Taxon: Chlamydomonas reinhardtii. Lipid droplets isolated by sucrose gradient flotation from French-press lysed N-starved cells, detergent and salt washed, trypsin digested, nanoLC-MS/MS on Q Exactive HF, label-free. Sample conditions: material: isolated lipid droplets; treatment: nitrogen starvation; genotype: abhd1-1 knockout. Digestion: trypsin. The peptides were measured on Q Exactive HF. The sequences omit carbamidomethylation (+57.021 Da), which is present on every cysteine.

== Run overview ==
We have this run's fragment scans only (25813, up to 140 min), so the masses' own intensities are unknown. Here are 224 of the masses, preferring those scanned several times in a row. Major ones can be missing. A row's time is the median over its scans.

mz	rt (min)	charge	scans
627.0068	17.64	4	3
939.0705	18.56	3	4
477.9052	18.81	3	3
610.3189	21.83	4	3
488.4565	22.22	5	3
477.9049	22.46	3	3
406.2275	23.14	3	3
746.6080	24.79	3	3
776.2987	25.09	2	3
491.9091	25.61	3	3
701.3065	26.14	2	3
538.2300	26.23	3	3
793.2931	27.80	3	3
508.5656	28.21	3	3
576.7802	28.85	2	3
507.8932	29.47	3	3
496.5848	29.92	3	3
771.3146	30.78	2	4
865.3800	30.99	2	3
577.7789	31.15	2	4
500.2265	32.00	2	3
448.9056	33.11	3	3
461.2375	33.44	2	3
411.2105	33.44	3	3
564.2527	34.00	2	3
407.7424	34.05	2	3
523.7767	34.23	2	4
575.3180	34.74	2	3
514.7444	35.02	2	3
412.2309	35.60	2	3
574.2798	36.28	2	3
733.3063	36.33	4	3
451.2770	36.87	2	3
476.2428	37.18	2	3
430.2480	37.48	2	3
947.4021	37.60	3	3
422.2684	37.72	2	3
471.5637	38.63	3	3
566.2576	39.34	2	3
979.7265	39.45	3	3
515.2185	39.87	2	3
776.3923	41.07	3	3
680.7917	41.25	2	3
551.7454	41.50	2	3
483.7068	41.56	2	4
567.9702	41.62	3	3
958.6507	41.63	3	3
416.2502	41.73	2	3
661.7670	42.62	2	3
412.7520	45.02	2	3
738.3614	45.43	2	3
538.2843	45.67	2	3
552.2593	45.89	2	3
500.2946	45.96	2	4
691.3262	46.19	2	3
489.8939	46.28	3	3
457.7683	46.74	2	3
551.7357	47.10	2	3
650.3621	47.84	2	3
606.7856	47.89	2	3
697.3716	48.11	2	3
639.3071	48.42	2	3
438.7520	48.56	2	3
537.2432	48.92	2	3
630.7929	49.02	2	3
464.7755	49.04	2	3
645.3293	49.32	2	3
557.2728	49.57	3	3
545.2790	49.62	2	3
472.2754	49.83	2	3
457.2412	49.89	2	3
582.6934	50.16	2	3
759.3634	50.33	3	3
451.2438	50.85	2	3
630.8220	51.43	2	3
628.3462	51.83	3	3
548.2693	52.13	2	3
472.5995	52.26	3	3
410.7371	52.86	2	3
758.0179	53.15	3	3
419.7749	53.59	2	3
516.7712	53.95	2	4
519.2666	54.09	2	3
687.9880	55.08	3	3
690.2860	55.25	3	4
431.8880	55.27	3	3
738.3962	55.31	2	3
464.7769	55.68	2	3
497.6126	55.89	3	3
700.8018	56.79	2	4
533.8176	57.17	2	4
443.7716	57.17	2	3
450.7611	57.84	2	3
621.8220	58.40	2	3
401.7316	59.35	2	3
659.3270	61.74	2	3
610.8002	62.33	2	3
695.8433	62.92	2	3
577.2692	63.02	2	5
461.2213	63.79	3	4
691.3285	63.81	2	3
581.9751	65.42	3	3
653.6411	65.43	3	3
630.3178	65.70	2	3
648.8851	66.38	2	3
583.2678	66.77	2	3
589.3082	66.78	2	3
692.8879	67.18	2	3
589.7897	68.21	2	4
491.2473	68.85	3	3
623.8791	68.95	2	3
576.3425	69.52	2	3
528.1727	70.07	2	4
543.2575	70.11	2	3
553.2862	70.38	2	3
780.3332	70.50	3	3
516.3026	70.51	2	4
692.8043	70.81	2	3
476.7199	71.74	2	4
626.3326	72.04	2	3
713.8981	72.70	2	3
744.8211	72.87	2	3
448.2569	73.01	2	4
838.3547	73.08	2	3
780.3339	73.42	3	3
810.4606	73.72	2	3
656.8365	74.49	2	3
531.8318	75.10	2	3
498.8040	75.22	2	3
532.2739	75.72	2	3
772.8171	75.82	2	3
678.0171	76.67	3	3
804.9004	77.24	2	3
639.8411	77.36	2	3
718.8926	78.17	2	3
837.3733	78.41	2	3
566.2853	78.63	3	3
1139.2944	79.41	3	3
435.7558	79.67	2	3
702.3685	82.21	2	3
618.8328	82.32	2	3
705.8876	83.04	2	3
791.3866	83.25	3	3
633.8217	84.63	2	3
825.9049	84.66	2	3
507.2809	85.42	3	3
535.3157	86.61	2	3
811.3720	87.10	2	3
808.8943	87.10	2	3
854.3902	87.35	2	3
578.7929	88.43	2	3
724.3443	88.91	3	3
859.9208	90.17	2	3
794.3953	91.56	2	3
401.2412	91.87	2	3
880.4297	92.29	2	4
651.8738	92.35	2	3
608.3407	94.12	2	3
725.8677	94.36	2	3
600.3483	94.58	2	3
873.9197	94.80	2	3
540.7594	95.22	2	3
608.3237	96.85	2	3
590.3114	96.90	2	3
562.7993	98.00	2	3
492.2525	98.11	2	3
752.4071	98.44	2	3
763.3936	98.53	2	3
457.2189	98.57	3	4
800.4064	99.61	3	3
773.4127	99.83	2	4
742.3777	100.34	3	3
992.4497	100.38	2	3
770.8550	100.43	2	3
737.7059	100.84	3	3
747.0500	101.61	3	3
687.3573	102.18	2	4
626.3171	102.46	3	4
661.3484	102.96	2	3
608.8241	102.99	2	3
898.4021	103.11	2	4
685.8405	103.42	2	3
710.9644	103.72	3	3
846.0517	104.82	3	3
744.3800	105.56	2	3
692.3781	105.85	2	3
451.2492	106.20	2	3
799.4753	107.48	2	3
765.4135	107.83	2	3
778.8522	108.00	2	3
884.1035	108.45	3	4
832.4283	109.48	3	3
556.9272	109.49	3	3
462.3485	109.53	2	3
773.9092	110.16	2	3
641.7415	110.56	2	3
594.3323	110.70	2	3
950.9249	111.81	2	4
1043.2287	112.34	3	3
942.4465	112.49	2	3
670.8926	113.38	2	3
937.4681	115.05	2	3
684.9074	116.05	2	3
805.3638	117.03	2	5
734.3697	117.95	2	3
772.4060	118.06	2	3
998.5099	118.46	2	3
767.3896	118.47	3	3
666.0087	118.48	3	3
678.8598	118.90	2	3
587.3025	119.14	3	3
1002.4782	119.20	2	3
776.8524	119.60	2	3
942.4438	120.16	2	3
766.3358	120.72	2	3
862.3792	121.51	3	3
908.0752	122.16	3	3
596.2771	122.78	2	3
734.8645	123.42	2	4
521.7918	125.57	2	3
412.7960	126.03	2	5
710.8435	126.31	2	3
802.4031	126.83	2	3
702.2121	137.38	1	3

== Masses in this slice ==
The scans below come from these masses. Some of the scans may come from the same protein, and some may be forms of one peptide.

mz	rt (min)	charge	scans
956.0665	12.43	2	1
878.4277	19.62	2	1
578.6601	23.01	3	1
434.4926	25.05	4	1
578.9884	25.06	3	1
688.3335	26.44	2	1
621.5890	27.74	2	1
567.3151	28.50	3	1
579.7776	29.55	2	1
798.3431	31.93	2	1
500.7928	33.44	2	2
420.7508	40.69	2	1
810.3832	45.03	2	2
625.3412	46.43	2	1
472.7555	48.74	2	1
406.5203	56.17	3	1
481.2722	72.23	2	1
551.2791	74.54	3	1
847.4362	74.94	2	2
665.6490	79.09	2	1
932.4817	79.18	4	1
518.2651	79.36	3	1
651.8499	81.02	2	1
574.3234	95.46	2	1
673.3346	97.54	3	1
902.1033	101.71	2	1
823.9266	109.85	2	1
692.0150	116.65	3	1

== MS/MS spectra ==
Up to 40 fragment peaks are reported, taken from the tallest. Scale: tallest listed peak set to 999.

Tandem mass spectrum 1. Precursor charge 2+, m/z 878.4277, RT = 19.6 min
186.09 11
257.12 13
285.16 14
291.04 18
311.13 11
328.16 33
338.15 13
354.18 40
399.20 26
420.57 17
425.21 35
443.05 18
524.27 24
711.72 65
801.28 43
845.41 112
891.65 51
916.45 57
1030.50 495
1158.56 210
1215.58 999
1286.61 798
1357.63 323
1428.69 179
Explained peaks:
845.41	y11
916.45	y12
1030.50	y14
1158.56	y16
1215.58	y17
1286.61	y18
1357.63	y19
1428.69	y20
328.16	b4
399.20	b5
311.13	b4-NH3
186.09	internal GQ
257.12	internal AGQ
Suggested sequence: AAGQAAAGGAGGAGGAAGTAGGAR 90%

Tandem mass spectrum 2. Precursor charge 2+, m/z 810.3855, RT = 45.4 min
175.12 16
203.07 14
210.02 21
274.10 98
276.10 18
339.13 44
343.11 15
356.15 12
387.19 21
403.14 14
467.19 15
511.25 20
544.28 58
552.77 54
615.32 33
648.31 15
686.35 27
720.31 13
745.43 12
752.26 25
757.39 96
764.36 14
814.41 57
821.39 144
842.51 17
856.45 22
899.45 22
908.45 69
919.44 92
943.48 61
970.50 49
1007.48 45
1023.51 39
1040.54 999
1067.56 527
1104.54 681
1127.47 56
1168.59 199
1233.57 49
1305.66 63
Explained peaks:
175.12	y1
764.36	y6
821.39	y7
1007.48	y9
1104.54	y10
552.77	y10^2
1233.57	y11
203.07	b2
274.10	b3
387.19	b4
757.39	y7-CH4SO
1040.54	y10-CH4SO
Suggested sequence: SDALEPSVGNM[+15.9949]TQVR 99%

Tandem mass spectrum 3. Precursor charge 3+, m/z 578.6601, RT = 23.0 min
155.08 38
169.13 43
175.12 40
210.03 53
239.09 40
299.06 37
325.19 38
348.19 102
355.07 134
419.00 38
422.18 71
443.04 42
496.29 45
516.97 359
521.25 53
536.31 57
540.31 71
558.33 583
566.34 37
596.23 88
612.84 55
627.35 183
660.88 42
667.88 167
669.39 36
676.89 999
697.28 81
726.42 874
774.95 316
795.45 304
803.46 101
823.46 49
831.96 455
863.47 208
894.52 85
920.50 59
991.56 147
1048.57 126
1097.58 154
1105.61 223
Explained peaks:
348.19	y3
558.33	y5
1097.58	y10
627.35	y11^2
676.89	y12^2
726.42	y13^2
774.95	y14^2
516.97	y14^3
803.46	y15^2
831.96	y16^2
540.31	y5-H2O
669.39	y6-NH3
667.88	y12-H2O^2
823.46	y16-NH3^2
155.08	internal GP
325.19	internal PIN
Suggested sequence: AGGPVVRPQEGKPINSK 99%

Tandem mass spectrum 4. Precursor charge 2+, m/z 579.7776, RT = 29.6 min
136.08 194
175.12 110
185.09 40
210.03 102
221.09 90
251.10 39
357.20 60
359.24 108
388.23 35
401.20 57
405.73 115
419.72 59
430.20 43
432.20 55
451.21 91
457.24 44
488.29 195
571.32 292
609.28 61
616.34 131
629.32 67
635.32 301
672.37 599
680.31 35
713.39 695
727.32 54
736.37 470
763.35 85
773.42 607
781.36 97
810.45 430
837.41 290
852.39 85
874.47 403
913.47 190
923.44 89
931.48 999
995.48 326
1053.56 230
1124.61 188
Explained peaks:
175.12	y1
359.24	y3
488.29	y4
635.32	y5
736.37	y6
837.41	y7
995.48	y9
221.09	b2
571.32	y5-CH4SO
672.37	y6-CH4SO
773.42	y7-CH4SO
874.47	y8-CH4SO
931.48	y9-CH4SO
136.08	Imm-Y
Suggested sequence: YGTTTM[+15.9949]EALR 99%

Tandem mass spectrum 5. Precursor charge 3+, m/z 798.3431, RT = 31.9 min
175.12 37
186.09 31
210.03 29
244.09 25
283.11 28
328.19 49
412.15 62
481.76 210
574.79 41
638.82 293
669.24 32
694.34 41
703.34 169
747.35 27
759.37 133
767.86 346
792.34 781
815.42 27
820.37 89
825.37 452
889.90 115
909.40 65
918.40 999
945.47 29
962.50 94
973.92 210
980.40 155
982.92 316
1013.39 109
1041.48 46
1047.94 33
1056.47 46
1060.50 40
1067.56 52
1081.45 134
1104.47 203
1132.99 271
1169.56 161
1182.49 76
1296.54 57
Explained peaks:
175.12	y1
962.50	y9
481.76	y9^2
574.79	y11^2
638.82	y13^2
703.34	y14^2
767.86	y15^2
825.37	y16^2
889.90	y17^2
918.40	y18^2
982.92	y19^2
1104.47	y22^2
1132.99	y23^2
186.09	b2
759.37	y7-NH3
945.47	y9-NH3
1060.50	y10-NH3
694.34	y14-H2O^2
909.40	y18-H2O^2
973.92	y19-H2O^2
283.11	b4-NH3
412.15	b5-NH3
792.34	precursor-H2O^3
244.09	internal GGE
Suggested sequence: QGGGEEGEDEEGAADSVSASEARR 99%

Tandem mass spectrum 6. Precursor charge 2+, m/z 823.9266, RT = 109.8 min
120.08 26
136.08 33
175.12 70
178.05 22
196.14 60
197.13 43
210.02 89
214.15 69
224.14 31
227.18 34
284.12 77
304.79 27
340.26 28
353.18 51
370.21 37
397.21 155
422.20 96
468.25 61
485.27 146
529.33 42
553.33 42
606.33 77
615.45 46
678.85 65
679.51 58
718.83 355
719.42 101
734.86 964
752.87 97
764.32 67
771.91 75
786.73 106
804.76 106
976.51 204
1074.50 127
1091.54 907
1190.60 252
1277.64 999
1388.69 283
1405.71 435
Explained peaks:
175.12	y1
606.33	y5
719.42	y6
976.51	y8
1091.54	y9
1190.60	y10
1277.64	y11
1405.71	y12
370.21	b3
1388.69	y12-NH3
224.14	b2-H2O
353.18	b3-NH3
214.15	a2
120.08	Imm-F
Suggested sequence: QIQSVDQEIFNAVR 99%

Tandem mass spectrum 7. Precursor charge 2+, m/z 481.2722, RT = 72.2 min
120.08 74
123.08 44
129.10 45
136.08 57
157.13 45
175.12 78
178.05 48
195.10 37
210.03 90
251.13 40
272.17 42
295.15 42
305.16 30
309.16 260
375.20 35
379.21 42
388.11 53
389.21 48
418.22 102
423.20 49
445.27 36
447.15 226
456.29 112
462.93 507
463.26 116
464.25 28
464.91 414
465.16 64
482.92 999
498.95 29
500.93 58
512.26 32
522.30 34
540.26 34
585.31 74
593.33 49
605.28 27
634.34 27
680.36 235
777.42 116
Explained peaks:
522.30	y4
593.33	y5
680.36	y6
777.42	y7
389.21	y7^2
129.10	y1-H2O
157.13	a2
120.08	Imm-F
Suggested sequence: ALPSAFLDK 65%; alternatively AIPSAFLDK 25%

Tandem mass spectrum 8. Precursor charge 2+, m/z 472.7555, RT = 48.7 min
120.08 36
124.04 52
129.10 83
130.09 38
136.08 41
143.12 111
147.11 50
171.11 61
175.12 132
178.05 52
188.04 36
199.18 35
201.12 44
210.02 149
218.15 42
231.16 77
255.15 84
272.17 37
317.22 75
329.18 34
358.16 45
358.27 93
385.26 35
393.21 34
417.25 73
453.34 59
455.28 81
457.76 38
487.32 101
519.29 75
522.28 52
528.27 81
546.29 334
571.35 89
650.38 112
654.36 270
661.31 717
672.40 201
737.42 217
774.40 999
Explained peaks:
175.12	y1
417.25	y3
546.29	y4
661.31	y5
774.40	y6
171.11	b2
528.27	y4-H2O
143.12	a2
358.16	internal IDE
Suggested sequence: AVIDEIER 99%
Probably co-isolated: GM[+15.9949]SYGLGLK (2+, m/z 471.24): y1 147.11, y3 317.22, y5 487.32, y6 650.38, y7 737.42

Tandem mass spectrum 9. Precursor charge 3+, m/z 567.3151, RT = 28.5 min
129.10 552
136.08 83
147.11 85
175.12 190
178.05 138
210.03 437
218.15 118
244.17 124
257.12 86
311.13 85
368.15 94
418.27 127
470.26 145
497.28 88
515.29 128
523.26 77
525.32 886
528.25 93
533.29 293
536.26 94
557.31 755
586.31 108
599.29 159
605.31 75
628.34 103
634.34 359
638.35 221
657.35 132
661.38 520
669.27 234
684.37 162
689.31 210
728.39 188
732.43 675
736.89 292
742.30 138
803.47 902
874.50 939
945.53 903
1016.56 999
Explained peaks:
147.11	y1
218.15	y2
418.27	y4
533.29	y5
661.38	y6
732.43	y7
803.47	y8
874.50	y9
945.53	y10
1016.56	y11
736.89	y15^2
684.37	b6
129.10	y1-H2O
515.29	y5-H2O
628.34	y13-NH3^2
728.39	y15-NH3^2
257.12	internal QQ
Suggested sequence: VKAEQQAAAAAKDTVAK 99%

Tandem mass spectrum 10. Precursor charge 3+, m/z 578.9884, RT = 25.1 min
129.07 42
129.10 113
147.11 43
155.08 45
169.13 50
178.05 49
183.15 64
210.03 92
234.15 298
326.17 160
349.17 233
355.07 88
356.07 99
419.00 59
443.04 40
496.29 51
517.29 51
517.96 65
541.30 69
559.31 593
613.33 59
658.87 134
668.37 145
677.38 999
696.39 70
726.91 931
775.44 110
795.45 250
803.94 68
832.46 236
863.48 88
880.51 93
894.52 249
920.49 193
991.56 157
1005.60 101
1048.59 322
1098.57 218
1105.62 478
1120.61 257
Relative to scan 3, the neutral mass is about 0.98 Da heavier. Moved by the same mass, divided by the ion's charge: that scan's y3 to 349.17, y5 to 559.31, y10 to 1098.57, y12^2 to 677.38, y13^2 to 726.91.
Explained peaks:
147.11	y1
234.15	y2
349.17	y3
559.31	y5
1098.57	y10
677.38	y12^2
726.91	y13^2
775.44	y14^2
517.29	y14^3
832.46	y16^2
129.07	b2
129.10	y1-H2O
541.30	y5-H2O
668.37	y12-H2O^2
155.08	internal GP
326.17	internal PIN[+0.9840]
Suggested sequence: AGGPVVRPQEGKPIN[+0.9840]SK 98%

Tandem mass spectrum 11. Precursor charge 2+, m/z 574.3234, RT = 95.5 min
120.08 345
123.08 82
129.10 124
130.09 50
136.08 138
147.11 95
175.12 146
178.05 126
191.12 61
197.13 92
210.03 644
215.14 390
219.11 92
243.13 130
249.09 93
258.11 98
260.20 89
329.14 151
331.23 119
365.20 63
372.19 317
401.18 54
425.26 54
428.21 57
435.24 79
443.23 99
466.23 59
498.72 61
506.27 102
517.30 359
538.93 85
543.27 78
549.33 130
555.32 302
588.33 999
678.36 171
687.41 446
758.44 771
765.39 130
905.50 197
Explained peaks:
147.11	y1
260.20	y2
331.23	y3
517.30	y5
588.33	y6
687.41	y7
758.44	y8
905.50	y9
243.13	b2
129.10	y1-H2O
130.09	y1-NH3
372.19	b3-H2O
443.23	b4-H2O
215.14	a2
191.12	internal FA-CO
219.11	internal FA
258.11	internal AGE
329.14	internal AGEA
120.08	Imm-F
Suggested sequence: ELFAVAGEALK 99%

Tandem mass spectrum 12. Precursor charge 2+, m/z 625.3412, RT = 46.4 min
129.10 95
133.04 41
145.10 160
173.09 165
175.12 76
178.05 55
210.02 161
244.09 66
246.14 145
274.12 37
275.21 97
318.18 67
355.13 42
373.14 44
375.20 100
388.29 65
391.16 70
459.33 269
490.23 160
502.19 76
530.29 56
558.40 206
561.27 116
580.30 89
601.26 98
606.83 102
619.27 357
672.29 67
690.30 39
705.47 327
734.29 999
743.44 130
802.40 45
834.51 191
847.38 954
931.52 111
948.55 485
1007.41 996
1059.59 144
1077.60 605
Explained peaks:
275.21	y2
388.29	y3
459.33	y4
558.40	y5
705.47	y6
834.51	y7
948.55	y8
1077.60	y9
173.09	b2
129.10	y1-H2O
931.52	y8-NH3
1059.59	y9-H2O
530.29	y9-H2O^2
145.10	a2
318.18	internal FVA
355.13	internal ENE-H2O
373.14	internal ENE
391.16	internal NEF
490.23	internal NEFV
Suggested sequence: TAENEFVALKK 99%

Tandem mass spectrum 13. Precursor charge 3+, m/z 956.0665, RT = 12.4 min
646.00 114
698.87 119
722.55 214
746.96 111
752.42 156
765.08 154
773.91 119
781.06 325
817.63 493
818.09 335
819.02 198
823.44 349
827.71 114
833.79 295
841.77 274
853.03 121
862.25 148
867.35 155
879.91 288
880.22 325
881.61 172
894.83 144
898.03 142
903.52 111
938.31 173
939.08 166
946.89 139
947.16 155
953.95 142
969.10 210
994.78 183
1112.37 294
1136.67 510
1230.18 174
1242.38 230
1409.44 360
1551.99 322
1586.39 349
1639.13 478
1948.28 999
Explained peaks: nothing assigned
Suggested sequence: no peptide assigned

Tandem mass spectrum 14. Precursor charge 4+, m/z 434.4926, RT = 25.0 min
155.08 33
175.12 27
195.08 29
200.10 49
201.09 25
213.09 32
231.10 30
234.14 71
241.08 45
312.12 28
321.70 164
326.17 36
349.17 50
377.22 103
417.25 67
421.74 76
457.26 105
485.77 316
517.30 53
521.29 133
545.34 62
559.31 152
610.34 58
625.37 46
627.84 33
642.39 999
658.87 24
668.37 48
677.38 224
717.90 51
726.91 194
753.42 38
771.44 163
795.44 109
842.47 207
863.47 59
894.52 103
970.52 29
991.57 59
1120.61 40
Same neutral mass as scan 10, in a different charge state and at about the same time. The peaks in common include scan 10's y2, y3, y5, y12^2, y13^2 and y14^3.
Explained peaks:
234.14	y2
349.17	y3
559.31	y5
627.84	y11^2
677.38	y12^2
726.91	y13^2
517.30	y14^3
668.37	y12-H2O^2
717.90	y13-H2O^2
795.44	y15-NH3^2
326.17	internal PIN[+0.9840]
Suggested sequence: AGGPVVRPQEGKPIN[+0.9840]SK 90%

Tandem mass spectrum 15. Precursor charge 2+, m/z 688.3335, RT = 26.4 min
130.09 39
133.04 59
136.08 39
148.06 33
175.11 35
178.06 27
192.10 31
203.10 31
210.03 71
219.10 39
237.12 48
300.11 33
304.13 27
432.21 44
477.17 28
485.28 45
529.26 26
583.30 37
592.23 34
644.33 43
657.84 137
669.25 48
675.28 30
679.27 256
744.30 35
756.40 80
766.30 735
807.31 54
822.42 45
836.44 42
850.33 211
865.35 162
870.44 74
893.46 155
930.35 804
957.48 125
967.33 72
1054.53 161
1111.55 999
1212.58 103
Explained peaks:
148.06	y1
219.10	y2
432.21	y5
529.26	y6
756.40	y8
870.44	y9
957.48	y10
1054.53	y11
1111.55	y12
304.13	b3-H2O
237.12	a2
136.08	Imm-Y
Suggested sequence: YTGPSNARPAAAAE 99%

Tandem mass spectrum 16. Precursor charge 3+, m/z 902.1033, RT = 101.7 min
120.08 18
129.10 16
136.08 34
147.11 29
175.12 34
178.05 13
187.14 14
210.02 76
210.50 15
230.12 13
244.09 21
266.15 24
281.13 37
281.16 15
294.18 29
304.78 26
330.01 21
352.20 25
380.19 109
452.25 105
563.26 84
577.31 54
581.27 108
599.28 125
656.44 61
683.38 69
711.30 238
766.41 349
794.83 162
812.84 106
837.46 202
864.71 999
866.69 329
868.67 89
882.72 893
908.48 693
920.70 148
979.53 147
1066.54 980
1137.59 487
Explained peaks:
147.11	y1
294.18	y2
452.25	y4
766.41	y7
837.46	y8
908.48	y9
979.53	y10
1066.54	y11
1137.59	y12
599.28	b8
129.10	y1-H2O
281.13	b4-H2O
380.19	b5-H2O
581.27	b8-H2O
244.09	internal GGE
120.08	Imm-F
Suggested sequence: GGPSVGGSPGAGGAGGGESGLASAAASNLGTFK via the M+1 peak 90%

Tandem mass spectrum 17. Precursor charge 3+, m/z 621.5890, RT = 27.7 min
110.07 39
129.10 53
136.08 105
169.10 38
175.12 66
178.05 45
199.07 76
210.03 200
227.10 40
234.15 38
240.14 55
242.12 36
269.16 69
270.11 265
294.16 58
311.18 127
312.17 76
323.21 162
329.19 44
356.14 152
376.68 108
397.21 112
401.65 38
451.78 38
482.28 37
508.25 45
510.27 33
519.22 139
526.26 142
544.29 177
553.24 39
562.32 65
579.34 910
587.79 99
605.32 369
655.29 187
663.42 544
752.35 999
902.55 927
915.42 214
Explained peaks:
234.15	y2
397.21	y3
526.26	y4
752.35	y6
376.68	y6^2
915.42	y7
129.10	y1-H2O
508.25	y4-H2O
401.65	b7-H2O^2
519.22	internal YPEE
110.07	Imm-H
136.08	Imm-Y
Suggested sequence: SM[+15.9949]M[+15.9949]EHATQYPEEYSK 90%

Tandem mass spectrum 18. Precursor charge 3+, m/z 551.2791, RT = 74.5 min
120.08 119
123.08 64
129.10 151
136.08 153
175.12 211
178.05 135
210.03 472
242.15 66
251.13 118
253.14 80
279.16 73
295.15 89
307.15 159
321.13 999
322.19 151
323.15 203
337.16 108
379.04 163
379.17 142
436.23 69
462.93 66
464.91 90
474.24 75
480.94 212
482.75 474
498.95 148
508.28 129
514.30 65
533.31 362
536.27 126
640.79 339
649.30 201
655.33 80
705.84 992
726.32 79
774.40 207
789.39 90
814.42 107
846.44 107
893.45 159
Explained peaks:
175.12	y1
322.19	y2
482.75	y8^2
649.30	y10^2
705.84	y11^2
242.15	b2
774.40	y6-H2O
474.24	y8-NH3^2
640.79	y10-NH3^2
120.08	Imm-F
Suggested sequence: LQIW[+31.9898]DTAGQERFR 45%; alternatively LQLW[+31.9898]DTAGQERFR 45%

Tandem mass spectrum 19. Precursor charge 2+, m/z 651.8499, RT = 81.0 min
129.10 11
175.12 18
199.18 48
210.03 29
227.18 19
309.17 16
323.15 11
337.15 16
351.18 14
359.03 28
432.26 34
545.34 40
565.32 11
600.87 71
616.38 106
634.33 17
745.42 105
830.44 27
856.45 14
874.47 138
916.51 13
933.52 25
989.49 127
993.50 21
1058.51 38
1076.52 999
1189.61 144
Explained peaks:
175.12	y1
432.26	y4
545.34	y5
616.38	y6
745.42	y7
874.47	y8
989.49	y9
1076.52	y10
1189.61	y11
227.18	b2
856.45	y8-H2O
1058.51	y10-H2O
199.18	a2
Suggested sequence: ILSDEEALSGLR 99%

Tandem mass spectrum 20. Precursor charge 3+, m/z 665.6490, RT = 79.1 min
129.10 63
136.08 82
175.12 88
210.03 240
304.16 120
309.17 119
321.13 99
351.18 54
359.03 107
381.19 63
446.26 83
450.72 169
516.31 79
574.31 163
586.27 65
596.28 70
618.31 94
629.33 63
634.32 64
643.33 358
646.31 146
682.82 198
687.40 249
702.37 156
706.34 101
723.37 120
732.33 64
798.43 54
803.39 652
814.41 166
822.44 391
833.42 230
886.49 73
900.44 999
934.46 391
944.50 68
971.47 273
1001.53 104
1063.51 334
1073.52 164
Explained peaks:
446.26	y4
574.31	y5
687.40	y6
886.49	y8
1001.53	y9
803.39	y15^2
129.10	y1-H2O
798.43	y7-NH3
Suggested sequence: SSSQM[+15.9949]SAGELDAQLQAVEK 90%
Probably co-isolated: GFDAGANVYQAPPSSLDER (3+, m/z 665.31): y1 175.12, y2 304.16, y6 706.34, b8 732.33, y8 900.44, y9 971.47

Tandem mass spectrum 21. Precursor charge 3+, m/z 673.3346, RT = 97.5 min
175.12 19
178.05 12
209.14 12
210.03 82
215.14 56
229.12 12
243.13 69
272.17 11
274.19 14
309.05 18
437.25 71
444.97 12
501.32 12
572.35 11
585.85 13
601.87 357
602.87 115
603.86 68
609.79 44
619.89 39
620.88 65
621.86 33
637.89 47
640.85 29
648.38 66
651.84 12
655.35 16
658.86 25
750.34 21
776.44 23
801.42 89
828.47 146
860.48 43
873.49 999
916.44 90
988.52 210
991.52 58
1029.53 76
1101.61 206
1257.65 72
Explained peaks:
175.12	y1
272.17	y2
501.32	y4
572.35	y5
801.42	y8
916.44	y9
1029.53	y10
1257.65	y12
Suggested sequence: ATCDTIVEVLN[+0.9840]GGDATKPR 90%

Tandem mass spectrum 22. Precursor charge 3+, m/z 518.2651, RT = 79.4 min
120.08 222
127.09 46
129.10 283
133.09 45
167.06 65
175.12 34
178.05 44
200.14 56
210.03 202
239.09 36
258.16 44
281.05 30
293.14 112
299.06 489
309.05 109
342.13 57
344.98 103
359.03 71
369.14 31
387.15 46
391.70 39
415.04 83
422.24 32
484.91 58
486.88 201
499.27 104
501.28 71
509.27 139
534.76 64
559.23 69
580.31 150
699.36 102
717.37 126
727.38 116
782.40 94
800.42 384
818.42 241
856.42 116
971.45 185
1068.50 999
Explained peaks:
422.24	y3
509.27	y4
580.31	y5
727.38	y6
856.42	y7
971.45	y8
1068.50	y9
534.76	y9^2
129.10	y1-H2O
258.16	a2
342.13	internal PDE
120.08	Imm-F
Suggested sequence: VWAKPDEFASFQK 99%

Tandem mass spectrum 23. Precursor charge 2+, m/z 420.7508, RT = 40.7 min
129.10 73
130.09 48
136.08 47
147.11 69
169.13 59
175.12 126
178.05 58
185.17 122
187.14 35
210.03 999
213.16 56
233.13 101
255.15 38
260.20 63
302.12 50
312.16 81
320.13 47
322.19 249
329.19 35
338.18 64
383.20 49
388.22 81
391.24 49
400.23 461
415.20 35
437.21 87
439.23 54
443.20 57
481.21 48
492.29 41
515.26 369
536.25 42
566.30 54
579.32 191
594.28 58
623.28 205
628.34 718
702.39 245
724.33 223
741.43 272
Explained peaks:
175.12	y1
329.19	y3
400.23	y4
515.26	y5
628.34	y6
741.43	y7
213.16	b2
255.15	y2-NH3
383.20	y4-NH3
185.17	a2
Suggested sequence: VLLDAGPR 99%

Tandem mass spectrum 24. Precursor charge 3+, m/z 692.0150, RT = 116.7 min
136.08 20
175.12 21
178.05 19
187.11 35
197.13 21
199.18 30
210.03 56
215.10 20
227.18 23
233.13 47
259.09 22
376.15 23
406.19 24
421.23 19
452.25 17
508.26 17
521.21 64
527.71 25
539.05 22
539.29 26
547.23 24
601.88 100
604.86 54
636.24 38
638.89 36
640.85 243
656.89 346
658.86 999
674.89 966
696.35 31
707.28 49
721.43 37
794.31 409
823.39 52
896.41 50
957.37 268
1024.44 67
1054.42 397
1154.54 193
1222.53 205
Explained peaks:
175.12	y1
521.21	y4
636.24	y5
707.28	y6
794.31	y7
957.37	y8
1054.42	y9
527.71	y9^2
721.43	b8-H2O
136.08	Imm-Y
Suggested sequence: VGLPVVSSIPAPYSADDCAR 90%

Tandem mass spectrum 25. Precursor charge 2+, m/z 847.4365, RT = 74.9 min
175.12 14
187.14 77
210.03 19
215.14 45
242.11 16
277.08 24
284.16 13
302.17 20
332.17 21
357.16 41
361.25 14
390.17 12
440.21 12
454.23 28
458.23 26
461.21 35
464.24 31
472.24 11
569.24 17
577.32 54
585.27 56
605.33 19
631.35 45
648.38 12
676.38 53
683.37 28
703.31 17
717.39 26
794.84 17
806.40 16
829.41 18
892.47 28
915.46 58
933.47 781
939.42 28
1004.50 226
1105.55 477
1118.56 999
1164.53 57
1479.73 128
Explained peaks:
464.24	y4
577.32	y5
676.38	y6
933.47	y8
1004.50	y9
1105.55	y10
1479.73	y14
215.14	b2
302.17	b3
915.46	y8-H2O
458.23	y8-H2O^2
284.16	b3-H2O
472.24	b5-H2O
187.14	a2
357.16	internal PCV
585.27	internal PCVLD
Suggested sequence: TISSTVTAPCVLDTTK 99%

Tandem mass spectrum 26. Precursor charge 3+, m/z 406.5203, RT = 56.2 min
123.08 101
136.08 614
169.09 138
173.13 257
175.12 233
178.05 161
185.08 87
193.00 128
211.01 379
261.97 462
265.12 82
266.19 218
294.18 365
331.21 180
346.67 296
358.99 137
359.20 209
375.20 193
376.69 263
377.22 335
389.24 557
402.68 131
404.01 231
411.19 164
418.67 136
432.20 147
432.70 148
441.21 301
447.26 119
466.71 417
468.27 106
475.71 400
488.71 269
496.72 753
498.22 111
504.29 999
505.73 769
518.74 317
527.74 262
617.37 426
Explained peaks: nothing assigned
Suggested sequence: none found

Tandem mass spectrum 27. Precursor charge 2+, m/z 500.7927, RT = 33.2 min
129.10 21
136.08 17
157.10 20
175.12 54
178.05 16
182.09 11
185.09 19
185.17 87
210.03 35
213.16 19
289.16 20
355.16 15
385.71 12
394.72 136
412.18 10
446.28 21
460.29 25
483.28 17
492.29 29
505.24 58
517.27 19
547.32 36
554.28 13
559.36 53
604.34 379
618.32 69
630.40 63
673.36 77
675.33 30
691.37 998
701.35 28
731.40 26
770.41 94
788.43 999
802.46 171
Explained peaks:
175.12	y1
460.29	y4
547.32	y5
604.34	y6
691.37	y7
788.43	y8
394.72	y8^2
213.16	b2
673.36	y7-H2O
770.41	y8-H2O
385.71	y8-H2O^2
185.17	a2
492.29	precursor-NH3^2
157.10	internal PS-CO
185.09	internal PS
Suggested sequence: VIPSGSTIAR 99%

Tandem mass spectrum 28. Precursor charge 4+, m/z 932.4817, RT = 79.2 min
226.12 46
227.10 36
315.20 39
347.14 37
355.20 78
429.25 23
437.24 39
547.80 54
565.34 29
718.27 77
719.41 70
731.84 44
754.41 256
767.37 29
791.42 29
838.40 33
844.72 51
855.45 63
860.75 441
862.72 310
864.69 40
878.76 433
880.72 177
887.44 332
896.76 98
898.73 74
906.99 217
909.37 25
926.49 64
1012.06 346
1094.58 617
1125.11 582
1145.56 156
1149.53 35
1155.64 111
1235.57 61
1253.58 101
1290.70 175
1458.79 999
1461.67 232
Explained peaks:
315.20	y3
429.25	y4
754.41	y7
855.45	y8
926.49	y9
1094.58	y11
547.80	y11^2
1290.70	y13
1458.79	y15
906.99	y18^2
1012.06	y20^2
1125.11	y22^2
1253.58	b12
1149.53	b11-NH3
1235.57	b12-H2O
1461.67	b14-NH3
226.12	internal PQ
227.10	internal PE
355.20	internal PEK
437.24	internal PEPL
565.34	internal PLPEK
Suggested sequence: QVASEM[+15.9949]KTAFGSPQPEPLPEKPAPVPAATPEVNPAK 90%

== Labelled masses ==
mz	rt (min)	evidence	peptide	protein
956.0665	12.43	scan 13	no label	-
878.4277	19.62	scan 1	AAGQAAAGGAGGAGGAAGTAGGAR	Uncharacterized protein (A0A2K3DMM6)
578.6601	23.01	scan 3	AGGPVVRPQEGKPINSK	YPTC1
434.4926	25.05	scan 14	AGGPVVRPQEGKPIN[+0.9840]SK	YPTC1
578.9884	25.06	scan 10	AGGPVVRPQEGKPIN[+0.9840]SK	YPTC1
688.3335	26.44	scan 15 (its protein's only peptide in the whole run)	YTGPSNARPAAAAE	Uncharacterized protein (A0A2K3E0L0) (rests on one peptide)
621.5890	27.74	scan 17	SM[+15.9949]M[+15.9949]EHATQYPEEYSK	a variant or close relative of Uncharacterized protein (A8IT49)
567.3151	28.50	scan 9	VKAEQQAAAAAKDTVAK	Uncharacterized protein (A0A2K3DMM6)
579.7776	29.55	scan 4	YGTTTM[+15.9949]EALR	Uncharacterized protein (A8JF47)
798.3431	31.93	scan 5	QGGGEEGEDEEGAADSVSASEARR	Uncharacterized protein (A0A2K3DMM6)
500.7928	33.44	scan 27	VIPSGSTIAR	Uncharacterized protein (A0A2K3DCH9)
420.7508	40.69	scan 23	VLLDAGPR	Uncharacterized protein (A0A2K3DMM6)
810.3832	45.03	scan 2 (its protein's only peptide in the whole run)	SDALEPSVGNM[+15.9949]TQVR	ditrans,polycis-polyprenyl diphosphate synthase [(2E,6E)-farnesyldiphosphate specific] (A0A2K3CNU5) (rests on one peptide)
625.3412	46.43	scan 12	TAENEFVALKK	-
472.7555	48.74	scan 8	AVIDEIER	3-ketoacyl-CoA synthase (A0A2K3CQF4)
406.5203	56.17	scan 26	no label	-
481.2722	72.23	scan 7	ALPSAFLDK (I or L uncertain)	Uncharacterized protein (A8IT49)
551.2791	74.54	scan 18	LQIW[+31.9898]DTAGQERFR (I or L uncertain)	YPTC1
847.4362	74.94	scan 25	TISSTVTAPCVLDTTK	Uncharacterized protein (A0A2K3DCH9)
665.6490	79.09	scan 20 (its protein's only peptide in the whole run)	SSSQM[+15.9949]SAGELDAQLQAVEK	Uncharacterized protein (A0A2K3D154) (rests on one peptide)
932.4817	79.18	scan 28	QVASEM[+15.9949]KTAFGSPQPEPLPEKPAPVPAATPEVNPAK	Reticulon-like protein (A8JAH1)
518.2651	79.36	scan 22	VWAKPDEFASFQK	Reticulon-like protein (A8JAH1)
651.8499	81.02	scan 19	ILSDEEALSGLR	Uncharacterized protein (A0A2K3DMM6)
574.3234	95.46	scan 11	ELFAVAGEALK	3-ketoacyl-CoA synthase (A0A2K3CQF4)
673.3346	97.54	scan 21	ATCDTIVEVLN[+0.9840]GGDATKPR	Uncharacterized protein (A0A2K3DCH9)
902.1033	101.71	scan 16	GGPSVGGSPGAGGAGGGESGLASAAASNLGTFK via the M+1 peak	Uncharacterized protein (A0A2K3DMM6)
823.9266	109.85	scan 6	QIQSVDQEIFNAVR	Uncharacterized protein (A0A2K3DMM6)
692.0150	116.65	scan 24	VGLPVVSSIPAPYSADDCAR	Uncharacterized protein (A0A2K3DCH9)

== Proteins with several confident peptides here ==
- Scans 1, 5, 6, 9, 16, 19 and 23: 7 peptides of Uncharacterized protein (CHLRE_06g259600v5, A0A2K3DMM6). These scans cover residues 93-106, 376-387, 422-445, 454-470, 715-722 and 878-934 of its 1040 residues.
- Scans 3, 10, 14 and 18: 2 peptides of GTP-binding protein YPTC1 (YPTC1, Q39571). These scans cover residues 59-71 and 182-198 of its 203 residues.
- Scans 7 and 17: 2 peptides of Uncharacterized protein (CHLRE_04g224800v5, A8IT49) or of its close relatives.
- Scans 8 and 11: 2 peptides of 3-ketoacyl-CoA synthase (CHLRE_17g722150v5, A0A2K3CQF4). These scans cover residues 361-371 and 426-433 of its 532 residues.
- Scans 21, 24, 25 and 27: 4 peptides of Uncharacterized protein (CHLRE_09g392867v5, A0A2K3DCH9). These scans cover residues 312-331, 1395-1413, 2898-2907 and 3141-3156 of its 4389 residues.
- Scans 22 and 28: 2 peptides of Reticulon-like protein (CHLRE_16g689087v5, A8JAH1). These scans cover residues 32-67 and 302-314 of its 353 residues.